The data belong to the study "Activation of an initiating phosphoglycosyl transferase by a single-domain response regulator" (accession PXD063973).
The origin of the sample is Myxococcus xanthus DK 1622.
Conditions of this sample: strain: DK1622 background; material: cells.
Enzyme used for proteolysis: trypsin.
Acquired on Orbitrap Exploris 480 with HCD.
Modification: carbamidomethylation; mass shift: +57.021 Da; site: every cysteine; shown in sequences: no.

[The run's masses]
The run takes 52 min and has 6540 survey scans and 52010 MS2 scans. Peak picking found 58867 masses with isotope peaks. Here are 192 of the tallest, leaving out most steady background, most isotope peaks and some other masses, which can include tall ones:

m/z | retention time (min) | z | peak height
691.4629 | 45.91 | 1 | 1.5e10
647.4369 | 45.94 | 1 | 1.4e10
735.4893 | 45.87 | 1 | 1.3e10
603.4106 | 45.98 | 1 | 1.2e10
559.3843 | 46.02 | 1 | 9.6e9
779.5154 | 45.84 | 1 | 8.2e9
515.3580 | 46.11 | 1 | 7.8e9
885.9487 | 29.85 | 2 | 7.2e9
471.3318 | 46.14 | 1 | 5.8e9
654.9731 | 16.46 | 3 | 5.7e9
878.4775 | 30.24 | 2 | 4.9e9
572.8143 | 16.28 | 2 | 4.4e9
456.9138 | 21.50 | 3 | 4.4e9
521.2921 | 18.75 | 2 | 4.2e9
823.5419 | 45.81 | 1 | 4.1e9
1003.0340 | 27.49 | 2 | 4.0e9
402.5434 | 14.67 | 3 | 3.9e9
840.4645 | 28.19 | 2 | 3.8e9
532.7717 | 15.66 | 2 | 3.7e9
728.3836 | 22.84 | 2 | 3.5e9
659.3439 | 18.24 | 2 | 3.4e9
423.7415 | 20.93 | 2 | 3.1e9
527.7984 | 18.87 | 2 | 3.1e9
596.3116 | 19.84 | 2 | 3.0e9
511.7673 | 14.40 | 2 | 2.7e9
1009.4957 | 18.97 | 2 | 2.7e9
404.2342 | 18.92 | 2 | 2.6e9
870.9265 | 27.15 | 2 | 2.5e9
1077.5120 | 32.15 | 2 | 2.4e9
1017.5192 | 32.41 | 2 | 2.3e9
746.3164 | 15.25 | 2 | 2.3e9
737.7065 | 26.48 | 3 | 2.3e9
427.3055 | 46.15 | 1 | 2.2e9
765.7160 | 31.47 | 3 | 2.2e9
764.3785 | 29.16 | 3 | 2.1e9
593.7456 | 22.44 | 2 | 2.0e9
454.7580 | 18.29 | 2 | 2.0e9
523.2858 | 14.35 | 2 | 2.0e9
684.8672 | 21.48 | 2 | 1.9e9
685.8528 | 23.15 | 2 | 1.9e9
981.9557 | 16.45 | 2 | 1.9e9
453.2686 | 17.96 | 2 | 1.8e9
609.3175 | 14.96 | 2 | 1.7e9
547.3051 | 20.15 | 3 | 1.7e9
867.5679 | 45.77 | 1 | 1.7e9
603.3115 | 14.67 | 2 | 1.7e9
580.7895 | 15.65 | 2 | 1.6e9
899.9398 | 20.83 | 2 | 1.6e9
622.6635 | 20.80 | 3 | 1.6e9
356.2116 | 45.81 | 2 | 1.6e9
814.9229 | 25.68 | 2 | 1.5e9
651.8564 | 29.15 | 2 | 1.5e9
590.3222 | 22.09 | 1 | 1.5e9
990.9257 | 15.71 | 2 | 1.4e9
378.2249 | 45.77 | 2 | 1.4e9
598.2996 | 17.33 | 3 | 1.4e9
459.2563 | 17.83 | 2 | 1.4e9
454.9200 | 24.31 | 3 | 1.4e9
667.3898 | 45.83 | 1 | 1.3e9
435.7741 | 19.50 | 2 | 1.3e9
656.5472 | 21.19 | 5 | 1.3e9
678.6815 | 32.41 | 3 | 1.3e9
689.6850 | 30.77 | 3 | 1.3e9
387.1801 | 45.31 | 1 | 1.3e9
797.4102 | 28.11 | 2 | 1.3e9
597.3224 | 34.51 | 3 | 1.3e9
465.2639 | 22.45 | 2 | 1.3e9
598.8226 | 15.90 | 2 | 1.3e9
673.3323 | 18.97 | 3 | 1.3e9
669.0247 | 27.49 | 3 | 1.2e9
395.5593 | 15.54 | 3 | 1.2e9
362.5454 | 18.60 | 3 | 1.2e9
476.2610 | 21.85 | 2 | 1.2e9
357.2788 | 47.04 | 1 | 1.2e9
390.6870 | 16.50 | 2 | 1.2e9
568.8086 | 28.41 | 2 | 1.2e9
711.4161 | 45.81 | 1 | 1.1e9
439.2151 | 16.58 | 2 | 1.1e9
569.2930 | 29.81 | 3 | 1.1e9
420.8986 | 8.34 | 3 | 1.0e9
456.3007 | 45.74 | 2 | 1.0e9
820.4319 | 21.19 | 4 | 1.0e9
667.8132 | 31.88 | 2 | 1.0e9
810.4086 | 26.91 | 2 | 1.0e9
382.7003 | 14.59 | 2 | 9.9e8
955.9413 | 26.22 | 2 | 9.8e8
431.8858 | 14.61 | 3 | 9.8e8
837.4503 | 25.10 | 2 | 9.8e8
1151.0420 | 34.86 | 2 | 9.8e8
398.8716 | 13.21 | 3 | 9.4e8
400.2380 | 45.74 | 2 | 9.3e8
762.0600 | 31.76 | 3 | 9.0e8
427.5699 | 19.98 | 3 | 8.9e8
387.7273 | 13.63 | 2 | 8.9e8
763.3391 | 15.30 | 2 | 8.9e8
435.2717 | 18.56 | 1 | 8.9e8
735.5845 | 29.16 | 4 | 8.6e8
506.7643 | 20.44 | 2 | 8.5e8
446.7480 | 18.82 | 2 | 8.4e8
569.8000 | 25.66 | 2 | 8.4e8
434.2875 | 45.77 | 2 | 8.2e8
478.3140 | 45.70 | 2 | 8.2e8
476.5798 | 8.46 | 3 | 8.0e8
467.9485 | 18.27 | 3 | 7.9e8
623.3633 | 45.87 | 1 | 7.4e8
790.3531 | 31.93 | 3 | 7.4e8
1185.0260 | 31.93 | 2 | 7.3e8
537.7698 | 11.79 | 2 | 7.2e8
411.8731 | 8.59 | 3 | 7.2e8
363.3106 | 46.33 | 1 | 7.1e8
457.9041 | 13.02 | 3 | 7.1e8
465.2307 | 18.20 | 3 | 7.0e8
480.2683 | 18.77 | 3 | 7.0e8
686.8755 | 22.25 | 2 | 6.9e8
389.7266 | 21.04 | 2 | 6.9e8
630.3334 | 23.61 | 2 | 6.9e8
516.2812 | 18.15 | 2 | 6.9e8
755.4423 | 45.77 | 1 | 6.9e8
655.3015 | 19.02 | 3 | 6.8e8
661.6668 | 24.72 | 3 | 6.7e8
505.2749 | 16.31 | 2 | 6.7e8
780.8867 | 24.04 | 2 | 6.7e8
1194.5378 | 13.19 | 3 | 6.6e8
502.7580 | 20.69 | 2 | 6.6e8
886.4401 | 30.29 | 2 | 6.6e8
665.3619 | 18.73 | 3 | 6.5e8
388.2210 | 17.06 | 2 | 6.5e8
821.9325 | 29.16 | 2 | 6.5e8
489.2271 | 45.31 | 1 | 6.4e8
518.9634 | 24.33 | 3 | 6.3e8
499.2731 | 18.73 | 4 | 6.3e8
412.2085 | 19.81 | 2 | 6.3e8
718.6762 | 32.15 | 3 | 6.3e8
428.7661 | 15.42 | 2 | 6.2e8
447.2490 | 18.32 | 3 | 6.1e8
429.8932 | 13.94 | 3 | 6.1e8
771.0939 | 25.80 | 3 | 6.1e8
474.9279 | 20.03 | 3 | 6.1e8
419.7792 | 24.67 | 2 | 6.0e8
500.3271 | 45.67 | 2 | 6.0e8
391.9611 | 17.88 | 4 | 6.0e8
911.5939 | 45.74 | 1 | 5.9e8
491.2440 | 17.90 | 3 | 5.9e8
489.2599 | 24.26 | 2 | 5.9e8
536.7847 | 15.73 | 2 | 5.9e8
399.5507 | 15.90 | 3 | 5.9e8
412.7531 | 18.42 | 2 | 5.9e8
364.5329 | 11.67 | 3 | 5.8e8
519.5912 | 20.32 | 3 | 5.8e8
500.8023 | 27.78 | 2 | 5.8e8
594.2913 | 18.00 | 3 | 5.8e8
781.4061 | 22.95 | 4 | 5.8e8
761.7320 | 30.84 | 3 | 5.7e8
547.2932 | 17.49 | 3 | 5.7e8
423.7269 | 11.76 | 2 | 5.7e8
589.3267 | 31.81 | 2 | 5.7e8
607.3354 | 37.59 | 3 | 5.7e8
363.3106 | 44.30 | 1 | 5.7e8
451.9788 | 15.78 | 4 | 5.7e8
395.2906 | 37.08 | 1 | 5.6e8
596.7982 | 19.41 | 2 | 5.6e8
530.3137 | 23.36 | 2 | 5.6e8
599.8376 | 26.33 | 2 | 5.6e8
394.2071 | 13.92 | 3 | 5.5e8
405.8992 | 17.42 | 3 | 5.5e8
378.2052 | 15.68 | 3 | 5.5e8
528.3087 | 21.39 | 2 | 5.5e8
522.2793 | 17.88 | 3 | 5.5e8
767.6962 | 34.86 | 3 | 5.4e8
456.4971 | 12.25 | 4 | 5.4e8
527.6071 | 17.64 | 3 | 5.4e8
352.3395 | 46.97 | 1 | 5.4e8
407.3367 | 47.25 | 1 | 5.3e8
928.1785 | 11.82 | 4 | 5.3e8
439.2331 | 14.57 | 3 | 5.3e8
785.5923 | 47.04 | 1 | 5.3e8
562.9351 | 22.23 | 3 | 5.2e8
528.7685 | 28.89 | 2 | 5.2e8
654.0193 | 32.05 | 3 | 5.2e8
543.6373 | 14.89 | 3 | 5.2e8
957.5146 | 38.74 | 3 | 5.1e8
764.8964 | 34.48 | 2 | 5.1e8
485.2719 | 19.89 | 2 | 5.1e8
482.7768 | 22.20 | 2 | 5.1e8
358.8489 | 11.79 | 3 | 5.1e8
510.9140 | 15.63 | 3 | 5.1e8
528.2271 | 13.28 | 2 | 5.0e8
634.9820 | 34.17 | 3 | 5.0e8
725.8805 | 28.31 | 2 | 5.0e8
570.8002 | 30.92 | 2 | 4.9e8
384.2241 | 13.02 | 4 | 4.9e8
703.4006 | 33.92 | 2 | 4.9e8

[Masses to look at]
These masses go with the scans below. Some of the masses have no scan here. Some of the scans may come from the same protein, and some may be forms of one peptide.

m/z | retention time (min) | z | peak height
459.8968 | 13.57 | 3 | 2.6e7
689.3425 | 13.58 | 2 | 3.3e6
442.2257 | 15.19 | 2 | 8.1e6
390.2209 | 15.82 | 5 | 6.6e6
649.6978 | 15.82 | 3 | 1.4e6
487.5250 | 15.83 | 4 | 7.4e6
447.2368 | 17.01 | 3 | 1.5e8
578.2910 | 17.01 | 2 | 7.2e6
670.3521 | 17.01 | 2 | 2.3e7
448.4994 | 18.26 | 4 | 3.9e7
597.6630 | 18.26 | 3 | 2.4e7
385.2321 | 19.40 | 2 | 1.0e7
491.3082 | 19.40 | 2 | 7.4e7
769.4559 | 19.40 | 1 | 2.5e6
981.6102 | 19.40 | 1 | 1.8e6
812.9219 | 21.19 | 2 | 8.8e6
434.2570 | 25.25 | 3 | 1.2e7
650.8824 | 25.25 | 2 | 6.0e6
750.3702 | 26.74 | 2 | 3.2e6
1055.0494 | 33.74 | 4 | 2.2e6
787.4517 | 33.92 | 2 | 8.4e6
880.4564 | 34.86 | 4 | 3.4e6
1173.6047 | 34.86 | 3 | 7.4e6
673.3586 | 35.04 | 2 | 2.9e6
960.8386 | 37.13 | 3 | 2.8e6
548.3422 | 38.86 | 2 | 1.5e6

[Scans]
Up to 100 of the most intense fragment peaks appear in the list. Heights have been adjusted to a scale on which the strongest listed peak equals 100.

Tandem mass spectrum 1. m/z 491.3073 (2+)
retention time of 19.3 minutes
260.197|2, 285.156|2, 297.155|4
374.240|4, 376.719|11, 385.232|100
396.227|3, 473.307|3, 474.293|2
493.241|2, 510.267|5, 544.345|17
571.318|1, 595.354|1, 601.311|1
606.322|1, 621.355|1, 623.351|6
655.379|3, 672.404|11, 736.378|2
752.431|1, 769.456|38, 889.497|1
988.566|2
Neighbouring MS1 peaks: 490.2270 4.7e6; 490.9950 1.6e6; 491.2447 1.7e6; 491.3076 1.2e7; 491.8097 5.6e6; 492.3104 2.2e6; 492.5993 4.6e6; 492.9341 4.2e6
Peak annotations:
y2	260.197
internal AVN	285.156
internal PQA	297.155
y3	374.240
y7-NH3²⁺	376.719
y7²⁺	385.232
internal VPQA	396.227
y4	473.307
internal PQAVN	510.267
y5	544.345
internal PQAVNI	623.351
y6-NH3	655.379
y6	672.404
y7-NH3	752.431
y7	769.456
Hits:
1) LVPQAVNIK (confidence 99%)

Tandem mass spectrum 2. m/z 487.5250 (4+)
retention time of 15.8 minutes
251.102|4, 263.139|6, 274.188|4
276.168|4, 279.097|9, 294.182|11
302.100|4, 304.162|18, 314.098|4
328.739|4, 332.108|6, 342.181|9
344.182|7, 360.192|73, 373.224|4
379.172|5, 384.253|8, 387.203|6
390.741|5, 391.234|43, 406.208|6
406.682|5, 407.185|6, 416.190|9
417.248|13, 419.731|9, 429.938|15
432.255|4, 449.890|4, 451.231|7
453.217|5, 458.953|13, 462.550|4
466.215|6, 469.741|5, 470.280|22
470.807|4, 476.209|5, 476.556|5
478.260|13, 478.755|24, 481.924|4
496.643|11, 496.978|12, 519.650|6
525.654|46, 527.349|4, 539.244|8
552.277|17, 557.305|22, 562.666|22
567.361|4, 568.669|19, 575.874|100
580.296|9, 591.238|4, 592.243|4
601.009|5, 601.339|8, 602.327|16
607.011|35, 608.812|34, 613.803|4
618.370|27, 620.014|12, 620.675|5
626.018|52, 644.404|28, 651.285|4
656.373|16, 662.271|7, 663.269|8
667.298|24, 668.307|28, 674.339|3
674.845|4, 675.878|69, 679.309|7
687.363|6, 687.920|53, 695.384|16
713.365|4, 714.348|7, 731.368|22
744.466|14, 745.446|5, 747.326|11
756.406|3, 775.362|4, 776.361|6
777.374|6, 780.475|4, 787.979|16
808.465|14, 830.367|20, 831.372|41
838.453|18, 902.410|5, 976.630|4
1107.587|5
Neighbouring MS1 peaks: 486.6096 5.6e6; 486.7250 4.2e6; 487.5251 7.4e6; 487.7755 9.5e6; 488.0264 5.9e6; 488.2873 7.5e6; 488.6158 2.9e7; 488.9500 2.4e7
Peak annotations:
internal GDE	302.100
internal DES-H2O	314.098
internal DES	332.108
y10³⁺	384.253
y11³⁺	429.938
y12³⁺	458.953
y8²⁺	470.807
y13³⁺	496.643
y13³⁺ iso1	496.978
y14³⁺	525.654
y9²⁺	527.349
y10-NH3²⁺	567.361
y15³⁺	568.669
y10²⁺	575.874
y16³⁺	607.011
y17³⁺	626.018
y11²⁺	644.404
y12²⁺	687.920
y13²⁺	744.466
y14²⁺	787.979
Hits:
1) AGDESLSHPLLTARPVKR (confidence 99%)
Likely co-fragmented peptide: KKLQALLADEDGR/3 at m/z 486.28, with y4 476.209, y5 591.238, y6 662.271, y7 775.362

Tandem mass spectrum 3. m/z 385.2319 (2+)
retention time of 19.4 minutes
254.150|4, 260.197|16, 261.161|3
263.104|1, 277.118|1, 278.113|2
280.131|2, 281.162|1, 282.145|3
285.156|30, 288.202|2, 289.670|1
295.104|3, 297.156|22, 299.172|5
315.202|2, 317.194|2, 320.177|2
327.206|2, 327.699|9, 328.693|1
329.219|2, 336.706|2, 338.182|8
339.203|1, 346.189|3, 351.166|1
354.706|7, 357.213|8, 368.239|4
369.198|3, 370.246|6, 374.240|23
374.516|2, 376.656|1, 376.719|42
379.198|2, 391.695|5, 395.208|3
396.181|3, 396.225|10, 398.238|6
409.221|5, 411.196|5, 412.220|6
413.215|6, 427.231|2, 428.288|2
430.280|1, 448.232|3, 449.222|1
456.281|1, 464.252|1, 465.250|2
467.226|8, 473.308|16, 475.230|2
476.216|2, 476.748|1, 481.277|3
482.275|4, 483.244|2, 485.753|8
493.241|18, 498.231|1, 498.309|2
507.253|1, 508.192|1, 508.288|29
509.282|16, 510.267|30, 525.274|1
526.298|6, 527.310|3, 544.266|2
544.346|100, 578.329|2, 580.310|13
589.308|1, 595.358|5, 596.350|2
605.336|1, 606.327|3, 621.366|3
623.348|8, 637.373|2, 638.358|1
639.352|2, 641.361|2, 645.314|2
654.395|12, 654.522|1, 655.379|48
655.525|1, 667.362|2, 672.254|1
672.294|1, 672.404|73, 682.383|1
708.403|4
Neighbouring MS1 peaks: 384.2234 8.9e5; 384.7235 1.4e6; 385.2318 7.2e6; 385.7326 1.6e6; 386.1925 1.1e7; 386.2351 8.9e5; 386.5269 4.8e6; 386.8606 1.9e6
Compared with scan 1, the neutral mass is about 212.15 Da lighter. The two peak together, so the shorter may have broken off the longer in the ion source. The peaks in common include that scan's y2, y3, y4, y5 and y6.
Peak annotations:
y2	260.197
b3-NH3	280.131
internal AVN	285.156
b3	297.156
internal QAV	299.172
internal VNI	327.206
y6²⁺	336.706
y3-NH3	357.213
y3	374.240
precursor-NH3²⁺	376.719
b4-NH3	379.198
b4	396.225
internal AVNI	398.238
internal QAVN	413.215
y4-NH3	456.281
y4	473.308
a5	482.275
b5-NH3	493.241
b5	510.267
y5	544.346
a6	595.358
b6-H2O	605.336
b6-NH3	606.327
b6	623.348
y6-NH3	655.379
y6	672.404
Hits:
1) PQAVNIK (confidence 99%)

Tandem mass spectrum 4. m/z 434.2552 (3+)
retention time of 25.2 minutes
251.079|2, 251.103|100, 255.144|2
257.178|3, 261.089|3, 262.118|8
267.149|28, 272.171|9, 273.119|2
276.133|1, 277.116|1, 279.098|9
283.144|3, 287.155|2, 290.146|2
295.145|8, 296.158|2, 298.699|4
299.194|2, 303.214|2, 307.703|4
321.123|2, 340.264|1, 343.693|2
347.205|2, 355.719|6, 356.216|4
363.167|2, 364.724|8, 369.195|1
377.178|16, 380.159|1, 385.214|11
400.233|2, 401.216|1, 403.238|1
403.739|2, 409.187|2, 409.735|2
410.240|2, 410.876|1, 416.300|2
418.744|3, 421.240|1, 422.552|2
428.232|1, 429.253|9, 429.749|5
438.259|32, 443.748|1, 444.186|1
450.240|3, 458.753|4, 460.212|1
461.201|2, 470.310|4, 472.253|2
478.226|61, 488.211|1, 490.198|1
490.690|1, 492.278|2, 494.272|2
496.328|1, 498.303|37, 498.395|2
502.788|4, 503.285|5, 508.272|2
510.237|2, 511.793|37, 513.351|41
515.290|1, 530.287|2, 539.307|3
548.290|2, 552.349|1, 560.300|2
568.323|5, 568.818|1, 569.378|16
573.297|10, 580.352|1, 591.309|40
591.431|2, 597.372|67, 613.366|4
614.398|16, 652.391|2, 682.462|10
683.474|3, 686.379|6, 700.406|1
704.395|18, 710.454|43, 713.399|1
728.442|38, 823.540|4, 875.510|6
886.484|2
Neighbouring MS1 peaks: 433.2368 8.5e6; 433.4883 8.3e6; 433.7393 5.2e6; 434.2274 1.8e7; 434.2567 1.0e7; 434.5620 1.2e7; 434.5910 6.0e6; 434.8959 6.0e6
Peak annotations:
y2-NH3	273.119
y5-H2O²⁺	287.155
y2	290.146
y5²⁺	296.158
y6-H2O²⁺	343.693
y3	377.178
y4-H2O	460.212
y4-NH3	461.201
a4	470.310
y4	478.226
b4	498.303
a5	569.378
y5-H2O	573.297
y5	591.309
b5	597.372
a6	682.462
y6-H2O	686.379
y6	704.395
b6	710.454
b7	823.540
Hits:
1) RVELVLLTSDR (confidence 90%)
Likely co-fragmented peptide: DYFFNTPLKR/3 at m/z 434.23, with b2 279.098, y2 303.214, y3 416.300, y4 513.351, y5 614.398, y6 728.442, y7 875.510

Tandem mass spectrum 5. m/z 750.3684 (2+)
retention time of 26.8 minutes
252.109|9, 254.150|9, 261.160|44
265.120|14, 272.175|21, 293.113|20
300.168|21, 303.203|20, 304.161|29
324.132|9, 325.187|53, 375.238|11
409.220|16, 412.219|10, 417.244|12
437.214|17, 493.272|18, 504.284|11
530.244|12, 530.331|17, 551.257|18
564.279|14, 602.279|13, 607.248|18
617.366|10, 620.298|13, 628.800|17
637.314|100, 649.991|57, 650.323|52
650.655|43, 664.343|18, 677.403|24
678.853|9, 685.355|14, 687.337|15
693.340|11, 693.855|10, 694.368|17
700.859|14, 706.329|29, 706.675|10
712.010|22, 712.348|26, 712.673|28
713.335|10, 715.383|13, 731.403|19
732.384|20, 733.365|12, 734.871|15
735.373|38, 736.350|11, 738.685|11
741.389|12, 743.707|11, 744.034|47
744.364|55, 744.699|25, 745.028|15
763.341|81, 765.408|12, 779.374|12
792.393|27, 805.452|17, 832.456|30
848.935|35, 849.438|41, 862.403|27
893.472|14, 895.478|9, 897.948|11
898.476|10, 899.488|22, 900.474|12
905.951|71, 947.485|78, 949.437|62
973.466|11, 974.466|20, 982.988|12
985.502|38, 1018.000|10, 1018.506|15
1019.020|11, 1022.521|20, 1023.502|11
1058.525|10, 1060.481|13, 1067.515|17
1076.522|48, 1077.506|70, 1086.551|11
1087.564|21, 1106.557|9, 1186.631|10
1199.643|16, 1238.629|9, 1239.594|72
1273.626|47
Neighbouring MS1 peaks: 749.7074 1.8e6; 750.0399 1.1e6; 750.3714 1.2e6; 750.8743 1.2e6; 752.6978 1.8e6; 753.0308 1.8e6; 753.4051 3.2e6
Peak annotations:
b2	261.160
y3	375.238
y4	504.284
y9-NH3²⁺	530.244
y5	617.366
y10²⁺	620.298
y6	731.403
y7	832.456
y8	947.485
y9-H2O	1058.525
y9	1076.522
y10	1239.594
Hits:
1) FLYEN(deam)TNLESIR (confidence 90%)

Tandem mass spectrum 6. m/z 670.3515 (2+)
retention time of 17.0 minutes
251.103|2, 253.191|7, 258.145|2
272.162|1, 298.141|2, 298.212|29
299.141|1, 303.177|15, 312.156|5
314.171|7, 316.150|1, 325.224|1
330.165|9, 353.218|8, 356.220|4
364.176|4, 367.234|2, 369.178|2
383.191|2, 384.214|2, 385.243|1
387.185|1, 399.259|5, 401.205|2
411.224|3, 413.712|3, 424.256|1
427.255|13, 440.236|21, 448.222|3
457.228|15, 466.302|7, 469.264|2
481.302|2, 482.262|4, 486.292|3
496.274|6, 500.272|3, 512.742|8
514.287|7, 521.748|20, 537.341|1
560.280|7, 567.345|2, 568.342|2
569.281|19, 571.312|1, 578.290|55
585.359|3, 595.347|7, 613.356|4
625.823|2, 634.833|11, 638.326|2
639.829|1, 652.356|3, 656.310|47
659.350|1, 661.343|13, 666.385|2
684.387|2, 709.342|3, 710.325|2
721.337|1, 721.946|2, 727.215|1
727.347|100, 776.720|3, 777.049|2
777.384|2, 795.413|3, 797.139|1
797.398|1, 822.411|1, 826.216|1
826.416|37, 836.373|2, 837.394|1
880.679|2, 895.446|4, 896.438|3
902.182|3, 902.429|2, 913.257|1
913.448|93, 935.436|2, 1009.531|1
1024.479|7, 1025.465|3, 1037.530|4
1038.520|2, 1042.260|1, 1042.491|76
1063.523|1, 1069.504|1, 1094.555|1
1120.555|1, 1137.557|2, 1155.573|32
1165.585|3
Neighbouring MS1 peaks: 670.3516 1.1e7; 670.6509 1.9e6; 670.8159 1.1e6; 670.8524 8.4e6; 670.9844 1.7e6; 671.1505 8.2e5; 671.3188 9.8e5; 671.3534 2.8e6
Peak annotations:
internal SVA	258.145
internal ESV-H2O	298.141
b3	298.212
y3	303.177
internal LES-H2O	312.156
internal ESV	316.150
internal LES	330.165
internal LLE	356.220
y7²⁺	364.176
internal ESVA	387.185
a4	399.259
y8²⁺	413.712
b4	427.255
y4	440.236
y9-H2O²⁺	448.222
y9²⁺	457.228
a5	486.292
b5-H2O	496.274
y10-H2O²⁺	512.742
b5	514.287
y10²⁺	521.748
y5	569.281
y11²⁺	578.290
a6	585.359
b6-H2O	595.347
b6	613.356
y12-H2O²⁺	625.823
y12²⁺	634.833
y6	656.310
precursor-H2O²⁺	661.343
b7-H2O	666.385
b7	684.387
y7-H2O	709.342
y7-NH3	710.325
y7	727.347
y8	826.416
y9-H2O	895.446
y9	913.448
a10	1009.531
y10-H2O	1024.479
y10-NH3	1025.465
b10	1037.530
y10	1042.491
b11	1094.555
y11-H2O	1137.557
y11	1155.573
b12	1165.585
Hits:
1) ALLESVASEHGAR (confidence 99%)

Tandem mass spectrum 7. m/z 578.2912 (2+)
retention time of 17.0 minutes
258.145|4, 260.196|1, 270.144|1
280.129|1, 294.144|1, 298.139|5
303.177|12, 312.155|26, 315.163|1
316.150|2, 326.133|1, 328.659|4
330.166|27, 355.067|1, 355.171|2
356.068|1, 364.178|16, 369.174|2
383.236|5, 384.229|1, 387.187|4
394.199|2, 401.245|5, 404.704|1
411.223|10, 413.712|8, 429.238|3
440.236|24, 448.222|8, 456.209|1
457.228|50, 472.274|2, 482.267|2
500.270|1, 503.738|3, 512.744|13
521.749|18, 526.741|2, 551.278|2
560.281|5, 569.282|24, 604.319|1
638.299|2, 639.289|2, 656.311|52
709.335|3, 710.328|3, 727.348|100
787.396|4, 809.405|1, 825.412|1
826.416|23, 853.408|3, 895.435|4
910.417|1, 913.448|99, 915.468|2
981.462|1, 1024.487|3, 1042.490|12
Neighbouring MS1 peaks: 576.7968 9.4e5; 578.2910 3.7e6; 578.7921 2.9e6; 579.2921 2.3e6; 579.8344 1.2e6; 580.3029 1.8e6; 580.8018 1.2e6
Relative to scan 6, the neutral mass is about 184.12 Da lighter. The two peak together, so the shorter may have broken off the longer in the ion source. Shared peaks include scan 6's y7, y7²⁺, y8, y8²⁺, y9, y9²⁺, y10 and y10²⁺. Moved by the same mass: that scan's b5 to 330.166 (b3 here), b6 to 429.238 (b4 here), b7 to 500.270 (b5 here), b10 to 853.408 (b8 here), b12 to 981.462 (b10 here).
Peak annotations:
internal SVA	258.145
internal ESV-H2O	298.139
y3	303.177
b3-H2O	312.155
internal ESV	316.150
y6²⁺	328.659
b3	330.166
y7-H2O²⁺	355.171
y7²⁺	364.178
internal ESVA	387.187
y8-H2O²⁺	404.704
b4-H2O	411.223
y8²⁺	413.712
b4	429.238
y4	440.236
y9-H2O²⁺	448.222
y9²⁺	457.228
a5	472.274
b5	500.270
y10-H2O²⁺	512.744
y10²⁺	521.749
y5	569.282
y6-H2O	638.299
y6-NH3	639.289
y6	656.311
y7-H2O	709.335
y7-NH3	710.328
y7	727.348
a8	825.412
y8	826.416
b8	853.408
y9-H2O	895.435
y9	913.448
b10	981.462
y10-H2O	1024.487
y10	1042.490
Hits:
1) LESVASEHGAR (confidence 99%)

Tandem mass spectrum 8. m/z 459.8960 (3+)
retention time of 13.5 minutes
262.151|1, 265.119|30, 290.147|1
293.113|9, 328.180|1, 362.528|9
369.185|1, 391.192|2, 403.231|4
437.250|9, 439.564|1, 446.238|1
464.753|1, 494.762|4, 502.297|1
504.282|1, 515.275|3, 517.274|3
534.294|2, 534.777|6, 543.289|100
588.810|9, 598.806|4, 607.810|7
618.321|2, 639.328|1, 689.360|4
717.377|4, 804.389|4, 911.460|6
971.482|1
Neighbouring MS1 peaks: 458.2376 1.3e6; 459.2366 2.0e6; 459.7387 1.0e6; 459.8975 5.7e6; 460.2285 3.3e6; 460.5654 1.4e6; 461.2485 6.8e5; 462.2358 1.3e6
Peak annotations:
a2	265.119
y2	290.147
b2	293.113
y9³⁺	362.528
internal PDR	369.185
y3	403.231
y7²⁺	437.250
y8²⁺	494.762
y4	502.297
y9-NH3²⁺	534.777
y9²⁺	543.289
y10-H2O²⁺	598.806
y10²⁺	607.810
y8-NH3	971.482
Hits:
1) YEPDRQSVLDR (confidence 99%)

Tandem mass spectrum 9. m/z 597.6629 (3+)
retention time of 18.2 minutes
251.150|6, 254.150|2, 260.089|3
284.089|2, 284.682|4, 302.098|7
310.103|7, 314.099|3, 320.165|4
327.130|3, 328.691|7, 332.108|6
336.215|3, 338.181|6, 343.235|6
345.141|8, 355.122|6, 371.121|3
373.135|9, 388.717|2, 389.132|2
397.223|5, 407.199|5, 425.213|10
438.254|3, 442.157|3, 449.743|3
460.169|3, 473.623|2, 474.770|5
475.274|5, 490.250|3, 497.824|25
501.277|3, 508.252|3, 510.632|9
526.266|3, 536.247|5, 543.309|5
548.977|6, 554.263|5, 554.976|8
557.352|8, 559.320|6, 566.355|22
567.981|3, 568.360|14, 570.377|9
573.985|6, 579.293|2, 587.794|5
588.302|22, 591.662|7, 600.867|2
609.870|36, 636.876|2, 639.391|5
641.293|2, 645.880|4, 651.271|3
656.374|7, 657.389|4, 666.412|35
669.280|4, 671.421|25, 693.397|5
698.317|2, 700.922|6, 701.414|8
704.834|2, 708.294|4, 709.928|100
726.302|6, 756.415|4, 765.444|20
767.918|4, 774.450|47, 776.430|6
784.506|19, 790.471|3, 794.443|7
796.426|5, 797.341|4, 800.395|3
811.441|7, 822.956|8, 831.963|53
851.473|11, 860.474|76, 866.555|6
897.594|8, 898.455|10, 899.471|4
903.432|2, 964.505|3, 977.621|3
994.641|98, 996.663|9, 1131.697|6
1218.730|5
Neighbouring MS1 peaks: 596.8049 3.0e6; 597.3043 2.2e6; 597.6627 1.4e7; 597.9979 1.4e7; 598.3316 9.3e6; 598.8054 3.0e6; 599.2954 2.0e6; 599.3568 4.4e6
Compared with scan 2, the neutral mass is about 156.10 Da lighter. Moved by the same mass, divided by the ion's charge: scan 2's y10²⁺ to 497.824 (y9²⁺ here), y11²⁺ to 566.355 (y10²⁺ here), y12²⁺ to 609.870 (y11²⁺ here), y13²⁺ to 666.412 (y12²⁺ here), y14²⁺ to 709.928 (y13²⁺ here).
Peak annotations:
internal GDE-H2O	284.089
internal GDE	302.098
internal DES-H2O	314.099
internal DES	332.108
y6²⁺	336.215
internal LSH	338.181
y3	343.235
a4	345.141
b4-H2O	355.122
b4	373.135
internal GDES	389.132
internal SLSH	425.213
b5-H2O	442.157
b5	460.169
y9²⁺	497.824
y15³⁺	554.976
y10-H2O²⁺	557.352
y10²⁺	566.355
y5	570.377
y16³⁺	573.985
precursor-H2O³⁺	591.662
y11-H2O²⁺	600.867
y11²⁺	609.870
y12²⁺	666.412
y6	671.421
y13-H2O²⁺	700.922
y13-NH3²⁺	701.414
y13²⁺	709.928
y14-H2O²⁺	765.444
y14²⁺	774.450
y7	784.506
b8	797.341
y15-H2O²⁺	822.956
y15²⁺	831.963
y16-H2O²⁺	851.473
y16²⁺	860.474
y8	897.594
y9-NH3	977.621
y9	994.641
y10	1131.697
y11	1218.730
Hits:
1) AGDESLSHPLLTARPVK (confidence 99%)

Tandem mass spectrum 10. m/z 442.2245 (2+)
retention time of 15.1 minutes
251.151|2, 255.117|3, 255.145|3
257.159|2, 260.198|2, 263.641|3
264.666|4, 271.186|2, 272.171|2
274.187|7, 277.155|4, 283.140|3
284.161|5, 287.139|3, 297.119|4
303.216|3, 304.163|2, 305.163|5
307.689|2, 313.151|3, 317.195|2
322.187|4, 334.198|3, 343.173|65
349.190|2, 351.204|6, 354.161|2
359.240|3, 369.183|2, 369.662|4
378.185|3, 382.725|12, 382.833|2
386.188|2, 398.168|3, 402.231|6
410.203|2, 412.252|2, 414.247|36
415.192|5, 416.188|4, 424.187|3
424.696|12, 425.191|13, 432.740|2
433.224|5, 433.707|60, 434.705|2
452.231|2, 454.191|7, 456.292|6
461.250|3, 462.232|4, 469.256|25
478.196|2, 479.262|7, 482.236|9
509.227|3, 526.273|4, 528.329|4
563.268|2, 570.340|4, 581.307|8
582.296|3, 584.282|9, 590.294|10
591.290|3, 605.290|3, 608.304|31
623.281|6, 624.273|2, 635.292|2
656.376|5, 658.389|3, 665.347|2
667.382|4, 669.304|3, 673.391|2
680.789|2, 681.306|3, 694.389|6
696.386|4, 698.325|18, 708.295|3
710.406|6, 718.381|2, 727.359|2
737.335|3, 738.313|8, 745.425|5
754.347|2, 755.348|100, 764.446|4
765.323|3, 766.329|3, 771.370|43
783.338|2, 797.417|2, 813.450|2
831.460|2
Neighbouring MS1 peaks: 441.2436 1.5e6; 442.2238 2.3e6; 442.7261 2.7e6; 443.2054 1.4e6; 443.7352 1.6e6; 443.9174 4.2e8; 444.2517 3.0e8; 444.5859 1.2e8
Peak annotations:
a3	272.171
b3-NH3	283.140
y2-NH3	305.163
y2	322.187
y6-NH3²⁺	369.662
b4-NH3	398.168
b4	415.192
precursor-H2O²⁺	433.224
precursor-NH3²⁺	433.707
y3-NH3	452.231
y3	469.256
y4	584.282
y5	698.325
y6-H2O	737.335
y6	755.348
Hits:
1) KGNDFFR (confidence 99%)

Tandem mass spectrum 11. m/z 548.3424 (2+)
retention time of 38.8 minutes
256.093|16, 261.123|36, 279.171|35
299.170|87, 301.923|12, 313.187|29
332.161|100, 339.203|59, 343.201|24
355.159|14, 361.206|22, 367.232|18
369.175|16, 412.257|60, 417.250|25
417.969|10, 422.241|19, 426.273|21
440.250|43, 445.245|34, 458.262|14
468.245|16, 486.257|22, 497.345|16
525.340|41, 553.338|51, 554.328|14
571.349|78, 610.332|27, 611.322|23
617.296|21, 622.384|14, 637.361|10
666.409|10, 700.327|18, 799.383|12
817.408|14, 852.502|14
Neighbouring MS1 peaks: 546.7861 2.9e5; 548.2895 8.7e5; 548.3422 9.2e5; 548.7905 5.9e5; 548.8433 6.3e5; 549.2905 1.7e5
Peak annotations:
b3	299.170
internal AQL	313.187
internal PLQ	339.203
y3-H2O	343.201
y3	361.206
b4	412.257
internal AQLL	426.273
internal PLQT	440.250
a5	497.345
b5	525.340
y5-H2O	553.338
y5-NH3	554.328
y5	571.349
b6	622.384
y6-H2O	666.409
Hits:
1) VAQLLPLQTL (confidence 98%)

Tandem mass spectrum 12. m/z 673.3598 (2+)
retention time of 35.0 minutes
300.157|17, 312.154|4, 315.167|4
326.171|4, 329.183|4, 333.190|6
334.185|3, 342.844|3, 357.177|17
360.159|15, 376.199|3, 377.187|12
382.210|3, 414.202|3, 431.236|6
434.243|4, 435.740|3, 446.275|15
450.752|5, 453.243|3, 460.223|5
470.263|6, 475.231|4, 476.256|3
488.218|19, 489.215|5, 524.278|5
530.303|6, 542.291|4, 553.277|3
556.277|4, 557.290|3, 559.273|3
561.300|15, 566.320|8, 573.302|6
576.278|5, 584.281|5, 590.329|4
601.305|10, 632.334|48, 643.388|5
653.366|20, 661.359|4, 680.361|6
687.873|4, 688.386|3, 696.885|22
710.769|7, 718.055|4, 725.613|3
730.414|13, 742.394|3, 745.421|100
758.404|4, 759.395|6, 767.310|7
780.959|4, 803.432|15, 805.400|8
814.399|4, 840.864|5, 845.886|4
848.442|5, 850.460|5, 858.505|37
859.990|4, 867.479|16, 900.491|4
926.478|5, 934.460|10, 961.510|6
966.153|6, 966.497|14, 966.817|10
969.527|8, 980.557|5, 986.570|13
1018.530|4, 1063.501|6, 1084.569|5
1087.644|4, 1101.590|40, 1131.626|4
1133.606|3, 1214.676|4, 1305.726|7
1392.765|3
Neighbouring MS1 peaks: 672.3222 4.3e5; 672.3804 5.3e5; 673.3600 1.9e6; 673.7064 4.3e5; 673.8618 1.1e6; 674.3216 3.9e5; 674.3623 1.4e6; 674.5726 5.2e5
Peak annotations:
internal IAD	300.157
y3	333.190
internal LDQ	357.177
b3	360.159
y4	446.275
a4	460.223
internal LDQI	470.263
b4	488.218
y10-H2O²⁺	542.291
y5	561.300
b5-NH3	584.281
b5	601.305
y6	632.334
y7	745.421
y8	858.505
y9-NH3	969.527
y9	986.570
y10-NH3	1084.569
y10	1101.590
y11	1214.676
Hits:
1) MLDQIIADLSAR (confidence 99%)

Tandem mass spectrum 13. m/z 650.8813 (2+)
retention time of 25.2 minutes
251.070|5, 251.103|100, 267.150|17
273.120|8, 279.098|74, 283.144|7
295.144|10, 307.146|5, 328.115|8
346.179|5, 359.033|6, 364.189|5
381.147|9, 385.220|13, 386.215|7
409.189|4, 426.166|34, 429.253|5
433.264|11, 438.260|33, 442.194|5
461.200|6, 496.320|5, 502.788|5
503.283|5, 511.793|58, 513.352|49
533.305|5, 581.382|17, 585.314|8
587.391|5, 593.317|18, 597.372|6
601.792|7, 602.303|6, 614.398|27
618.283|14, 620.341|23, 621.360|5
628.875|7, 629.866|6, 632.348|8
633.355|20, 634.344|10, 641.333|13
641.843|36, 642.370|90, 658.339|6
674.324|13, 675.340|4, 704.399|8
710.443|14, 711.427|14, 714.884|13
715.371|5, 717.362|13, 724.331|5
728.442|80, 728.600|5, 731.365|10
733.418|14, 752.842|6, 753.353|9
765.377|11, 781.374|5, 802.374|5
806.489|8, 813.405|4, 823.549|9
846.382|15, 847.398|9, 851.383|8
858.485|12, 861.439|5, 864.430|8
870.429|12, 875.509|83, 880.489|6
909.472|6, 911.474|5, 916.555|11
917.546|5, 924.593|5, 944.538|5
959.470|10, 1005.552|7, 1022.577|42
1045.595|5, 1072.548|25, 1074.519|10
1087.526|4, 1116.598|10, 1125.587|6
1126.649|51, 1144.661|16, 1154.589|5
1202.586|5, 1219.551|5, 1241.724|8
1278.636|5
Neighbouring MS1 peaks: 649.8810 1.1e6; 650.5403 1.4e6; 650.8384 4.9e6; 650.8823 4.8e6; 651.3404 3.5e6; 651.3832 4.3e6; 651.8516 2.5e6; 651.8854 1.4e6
The same neutral mass as scan 4, in a different charge state and at about the same time. The peaks in common include that scan's b5, b7 and y6.
Peak annotations:
y2-NH3	273.120
b3	385.220
y4-NH3	461.200
b5	597.372
precursor-NH3²⁺	642.370
y6	704.399
b7	823.549
y8	916.555
b8	924.593
y9	1045.595
b10	1126.649
y10	1144.661
Hits:
1) RVELVLLTSDR (confidence 99%)
Likely co-fragmented peptide: DYFFNTPLKR/2 at m/z 650.84, with b2 279.098, b3 426.166, y4 513.352, y5 614.398, y6 728.442, y7 875.509, y8 1022.577

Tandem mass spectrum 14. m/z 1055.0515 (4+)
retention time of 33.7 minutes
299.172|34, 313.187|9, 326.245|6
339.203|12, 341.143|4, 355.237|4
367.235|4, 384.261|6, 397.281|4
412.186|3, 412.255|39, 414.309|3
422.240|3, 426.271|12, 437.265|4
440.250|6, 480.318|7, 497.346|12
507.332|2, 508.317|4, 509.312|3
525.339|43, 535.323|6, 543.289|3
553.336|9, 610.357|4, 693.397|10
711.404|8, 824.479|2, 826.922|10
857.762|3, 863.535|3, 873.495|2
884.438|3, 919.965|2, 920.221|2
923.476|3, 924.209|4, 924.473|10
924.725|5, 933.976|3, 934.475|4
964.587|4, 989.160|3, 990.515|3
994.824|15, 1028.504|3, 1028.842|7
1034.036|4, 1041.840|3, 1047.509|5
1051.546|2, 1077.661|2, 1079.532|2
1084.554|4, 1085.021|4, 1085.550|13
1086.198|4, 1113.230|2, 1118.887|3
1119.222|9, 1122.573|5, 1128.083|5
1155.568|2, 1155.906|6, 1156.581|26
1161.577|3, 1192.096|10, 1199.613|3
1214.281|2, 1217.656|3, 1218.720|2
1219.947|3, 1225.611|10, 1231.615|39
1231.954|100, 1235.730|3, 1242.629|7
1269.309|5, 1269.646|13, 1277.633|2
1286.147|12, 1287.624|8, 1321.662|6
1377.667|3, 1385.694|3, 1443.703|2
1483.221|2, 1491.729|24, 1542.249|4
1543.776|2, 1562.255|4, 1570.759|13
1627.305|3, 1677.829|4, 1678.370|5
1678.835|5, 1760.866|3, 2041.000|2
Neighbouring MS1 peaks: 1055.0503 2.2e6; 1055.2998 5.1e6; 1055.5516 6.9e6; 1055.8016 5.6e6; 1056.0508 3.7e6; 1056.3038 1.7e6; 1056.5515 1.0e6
Against scan 11, the neutral mass is about 3121.51 Da heavier. The peaks in common include scan 11's b3, b4 and b5.
Peak annotations:
b3	299.172
internal AQL	313.187
internal PLQ	339.203
internal QLL	355.237
a4	384.261
internal PDQA	412.186
b4	412.255
internal AQLL	426.271
internal PLQT	440.250
a5	497.346
b5-H2O	507.332
b5-NH3	508.317
b5	525.339
y9²⁺	543.289
internal PLQTL	553.336
internal PLQTLG	610.357
y13²⁺	826.922
y23³⁺	857.762
b8	863.535
y7	873.495
y14²⁺	884.438
y15²⁺	933.976
y15²⁺ iso1	934.475
b9	964.587
y16²⁺	990.515
y27³⁺	994.824
y28³⁺	1028.504
y28³⁺ iso1	1028.842
y17²⁺	1034.036
y29³⁺	1047.509
b10	1077.661
y18²⁺	1084.554
y31³⁺	1118.887
y31³⁺ iso1	1119.222
y19²⁺	1128.083
y20²⁺	1156.581
y32³⁺	1161.577
y21²⁺	1192.096
b12-NH3	1218.720
y34³⁺	1231.615
y34³⁺ iso1	1231.954
b12	1235.730
y22²⁺	1242.629
y35³⁺	1269.309
y35³⁺ iso1	1269.646
y23-NH3²⁺	1277.633
y23²⁺	1286.147
y24²⁺	1321.662
y11	1377.667
y25²⁺	1385.694
y27-NH3²⁺	1483.221
y27²⁺	1491.729
y28²⁺	1542.249
y29-NH3²⁺	1562.255
y29²⁺	1570.759
y30²⁺	1627.305
y31²⁺	1677.829
Hits:
1) VAQLLPLQTLGTPDQASTAGSTSLVDFKYEPDRQSVLDR (confidence 99%)

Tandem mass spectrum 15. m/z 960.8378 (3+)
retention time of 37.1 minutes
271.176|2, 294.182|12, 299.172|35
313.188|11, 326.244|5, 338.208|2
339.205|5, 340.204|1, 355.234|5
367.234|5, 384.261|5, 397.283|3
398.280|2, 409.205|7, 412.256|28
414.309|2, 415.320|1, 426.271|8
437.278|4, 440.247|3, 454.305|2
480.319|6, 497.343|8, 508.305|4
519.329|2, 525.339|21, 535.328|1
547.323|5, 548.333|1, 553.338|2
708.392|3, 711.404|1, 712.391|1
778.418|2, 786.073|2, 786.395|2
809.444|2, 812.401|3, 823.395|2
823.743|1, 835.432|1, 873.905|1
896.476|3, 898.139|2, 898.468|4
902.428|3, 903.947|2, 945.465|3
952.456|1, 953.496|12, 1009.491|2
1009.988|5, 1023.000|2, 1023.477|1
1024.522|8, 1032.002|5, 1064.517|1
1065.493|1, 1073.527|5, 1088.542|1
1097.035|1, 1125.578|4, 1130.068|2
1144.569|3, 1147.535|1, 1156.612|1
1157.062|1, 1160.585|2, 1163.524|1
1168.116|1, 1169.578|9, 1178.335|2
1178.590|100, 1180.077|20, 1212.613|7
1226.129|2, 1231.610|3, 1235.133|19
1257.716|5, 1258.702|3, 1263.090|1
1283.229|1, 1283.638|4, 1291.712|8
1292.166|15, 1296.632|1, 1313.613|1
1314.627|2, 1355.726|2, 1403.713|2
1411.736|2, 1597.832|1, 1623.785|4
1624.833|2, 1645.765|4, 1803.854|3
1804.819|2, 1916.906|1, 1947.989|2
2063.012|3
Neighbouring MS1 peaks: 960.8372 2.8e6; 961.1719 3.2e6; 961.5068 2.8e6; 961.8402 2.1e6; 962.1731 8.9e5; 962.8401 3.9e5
Compared with scan 14, this peptide measures about 1336.69 Da lighter. Shared peaks include scan 14's b3, b4 and b5. Moved by the same mass, divided by the ion's charge: scan 14's y27²⁺ to 823.395 (y16²⁺ here), y28²⁺ to 873.905 (y17²⁺ here), y29²⁺ to 902.428 (y18²⁺ here), y31²⁺ to 1009.491 (y20²⁺ here).
Peak annotations:
a3	271.176
y2	294.182
b3	299.172
internal AQL	313.188
internal PLQ	339.205
internal QLL	355.234
a4	384.261
y3	409.205
b4	412.256
internal AQLL	426.271
a5	497.343
b5-NH3	508.305
b5	525.339
internal PLQTL	553.338
y6	708.392
y7	809.444
y16²⁺	823.395
y17²⁺	873.905
y8	896.476
y18²⁺	902.428
y9	953.496
y20²⁺	1009.491
y20²⁺ iso1	1009.988
y10	1024.522
y21-H2O²⁺	1064.517
y21²⁺	1073.527
y11	1125.578
y22²⁺	1130.068
y23-H2O²⁺	1169.578
y23²⁺	1178.590
y12	1212.613
y24-H2O²⁺	1226.129
y24²⁺	1235.133
y13	1283.638
y26²⁺	1355.726
b15	1597.832
y16	1645.765
y18	1803.854
y19	1916.906
Hits:
1) VAQLLPLQTLGTPDQASTAGSTSLVDFK with a sodium ion in place of a proton (+21.982 Da); the site is not settled (confidence 90%)

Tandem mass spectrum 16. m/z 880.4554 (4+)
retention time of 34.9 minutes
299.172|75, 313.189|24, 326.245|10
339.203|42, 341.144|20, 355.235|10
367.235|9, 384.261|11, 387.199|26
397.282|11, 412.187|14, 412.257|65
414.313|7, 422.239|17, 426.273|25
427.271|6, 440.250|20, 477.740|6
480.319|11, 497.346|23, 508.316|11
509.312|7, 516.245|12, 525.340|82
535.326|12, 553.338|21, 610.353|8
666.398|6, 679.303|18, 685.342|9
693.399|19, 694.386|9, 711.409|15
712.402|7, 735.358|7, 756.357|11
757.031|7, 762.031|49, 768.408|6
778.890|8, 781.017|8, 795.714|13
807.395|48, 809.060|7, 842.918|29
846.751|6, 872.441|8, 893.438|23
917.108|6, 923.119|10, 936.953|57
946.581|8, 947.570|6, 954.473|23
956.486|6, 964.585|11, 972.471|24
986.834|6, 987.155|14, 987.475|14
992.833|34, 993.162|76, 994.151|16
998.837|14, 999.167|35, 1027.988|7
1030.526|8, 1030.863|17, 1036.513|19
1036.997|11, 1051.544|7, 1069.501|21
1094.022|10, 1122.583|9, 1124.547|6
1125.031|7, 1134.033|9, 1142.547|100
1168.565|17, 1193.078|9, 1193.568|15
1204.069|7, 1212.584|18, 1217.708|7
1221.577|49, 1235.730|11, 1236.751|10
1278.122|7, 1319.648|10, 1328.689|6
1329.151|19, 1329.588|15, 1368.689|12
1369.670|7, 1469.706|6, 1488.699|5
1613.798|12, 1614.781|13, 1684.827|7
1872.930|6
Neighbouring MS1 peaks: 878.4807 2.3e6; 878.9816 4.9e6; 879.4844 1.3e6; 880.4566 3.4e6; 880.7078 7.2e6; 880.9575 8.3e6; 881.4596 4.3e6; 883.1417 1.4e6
Against scan 14, this peptide measures about 698.38 Da lighter. Recurring here: scan 14's b3, b4, b5, b9 and b12. Moved by the same mass, divided by the ion's charge: that scan's y13²⁺ to 477.740 (y7²⁺ here), y18²⁺ to 735.358 (y12²⁺ here), y19²⁺ to 778.890 (y13²⁺ here), y21²⁺ to 842.918 (y15²⁺ here), y22²⁺ to 893.438 (y16²⁺ here).
Peak annotations:
b3	299.172
internal AQL	313.189
internal PLQ	339.203
internal PDQ	341.144
internal QLL	355.235
a4	384.261
y3	387.199
internal PDQA	412.187
b4	412.257
internal AQLL	426.273
internal PLQT	440.250
y7²⁺	477.740
a5	497.346
b5-NH3	508.316
y4	516.245
b5	525.340
internal PLQTL	553.338
y5	679.303
y12²⁺	735.358
y21³⁺	762.031
y13²⁺	778.890
y22³⁺	795.714
y6	807.395
y15²⁺	842.918
y16²⁺	893.438
y17²⁺	936.953
b9-H2O	946.581
b9-NH3	947.570
y7	954.473
b9	964.585
y18²⁺	972.471
y28³⁺	998.837
y28³⁺ iso1	999.167
y19-NH3²⁺	1027.988
y19²⁺	1036.513
y8	1069.501
y20²⁺	1094.022
y21-NH3²⁺	1134.033
y21²⁺	1142.547
y9	1168.565
y22²⁺	1193.078
y23-H2O²⁺	1212.584
b12-H2O	1217.708
y23²⁺	1221.577
b12	1235.730
y24²⁺	1278.122
y25-H2O²⁺	1319.648
y11	1368.689
y12	1469.706
y14	1613.798
y15	1684.827
y17	1872.930
Hits:
1) VAQLLPLQTLGTPDQASTAGSTSLVDFKYEPDR (confidence 99%)

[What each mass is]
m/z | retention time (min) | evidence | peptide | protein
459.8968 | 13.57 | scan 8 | YEPDRQSVLDR | atpG
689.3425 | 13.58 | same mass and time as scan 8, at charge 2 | YEPDRQSVLDR | atpG
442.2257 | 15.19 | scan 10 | KGNDFFR | atpG
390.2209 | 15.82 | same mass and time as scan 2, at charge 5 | AGDESLSHPLLTARPVKR | atpG
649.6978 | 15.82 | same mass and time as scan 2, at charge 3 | AGDESLSHPLLTARPVKR | atpG
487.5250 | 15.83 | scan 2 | AGDESLSHPLLTARPVKR | atpG
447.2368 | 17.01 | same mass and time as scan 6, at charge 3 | ALLESVASEHGAR | atpG
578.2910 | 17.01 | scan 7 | LESVASEHGAR | atpG
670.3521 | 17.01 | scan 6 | ALLESVASEHGAR | atpG
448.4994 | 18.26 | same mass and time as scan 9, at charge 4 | AGDESLSHPLLTARPVK | atpG
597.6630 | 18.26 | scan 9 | AGDESLSHPLLTARPVK | atpG
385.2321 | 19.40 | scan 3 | PQAVNIK | atpG
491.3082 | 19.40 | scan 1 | LVPQAVNIK | atpG
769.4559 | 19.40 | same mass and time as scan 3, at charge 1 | PQAVNIK | atpG
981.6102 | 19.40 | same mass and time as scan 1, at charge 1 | LVPQAVNIK | atpG
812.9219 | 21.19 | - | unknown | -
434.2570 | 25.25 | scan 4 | RVELVLLTSDR | atpG
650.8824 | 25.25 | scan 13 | RVELVLLTSDR | atpG
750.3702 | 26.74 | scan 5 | FLYEN(deam)TNLESIR | atpG
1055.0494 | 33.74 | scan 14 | VAQLLPLQTLGTPDQASTAGSTSLVDFKYEPDRQSVLDR | atpG
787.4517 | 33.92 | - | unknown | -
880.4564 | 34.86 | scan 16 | VAQLLPLQTLGTPDQASTAGSTSLVDFKYEPDR | atpG
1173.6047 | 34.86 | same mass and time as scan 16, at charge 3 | VAQLLPLQTLGTPDQASTAGSTSLVDFKYEPDR | atpG
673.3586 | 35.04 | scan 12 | MLDQIIADLSAR | atpG
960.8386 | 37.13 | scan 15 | VAQLLPLQTLGTPDQASTAGSTSLVDFK, carrying a sodium ion in place of a proton (+21.982 Da) at an undetermined site | atpG
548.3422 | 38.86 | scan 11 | VAQLLPLQTL | atpG

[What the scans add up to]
- Scans 1, 2, 3, 4, 5, 6, 7, 8, 9, 10, 11, 12, 13, 14, 15 and 16: 15 peptides of ATP synthase gamma chain (atpG, Q1CX34). These scans cover residues 48-87, 104-115, 122-128, 186-233 and 237-249 of its 294 residues.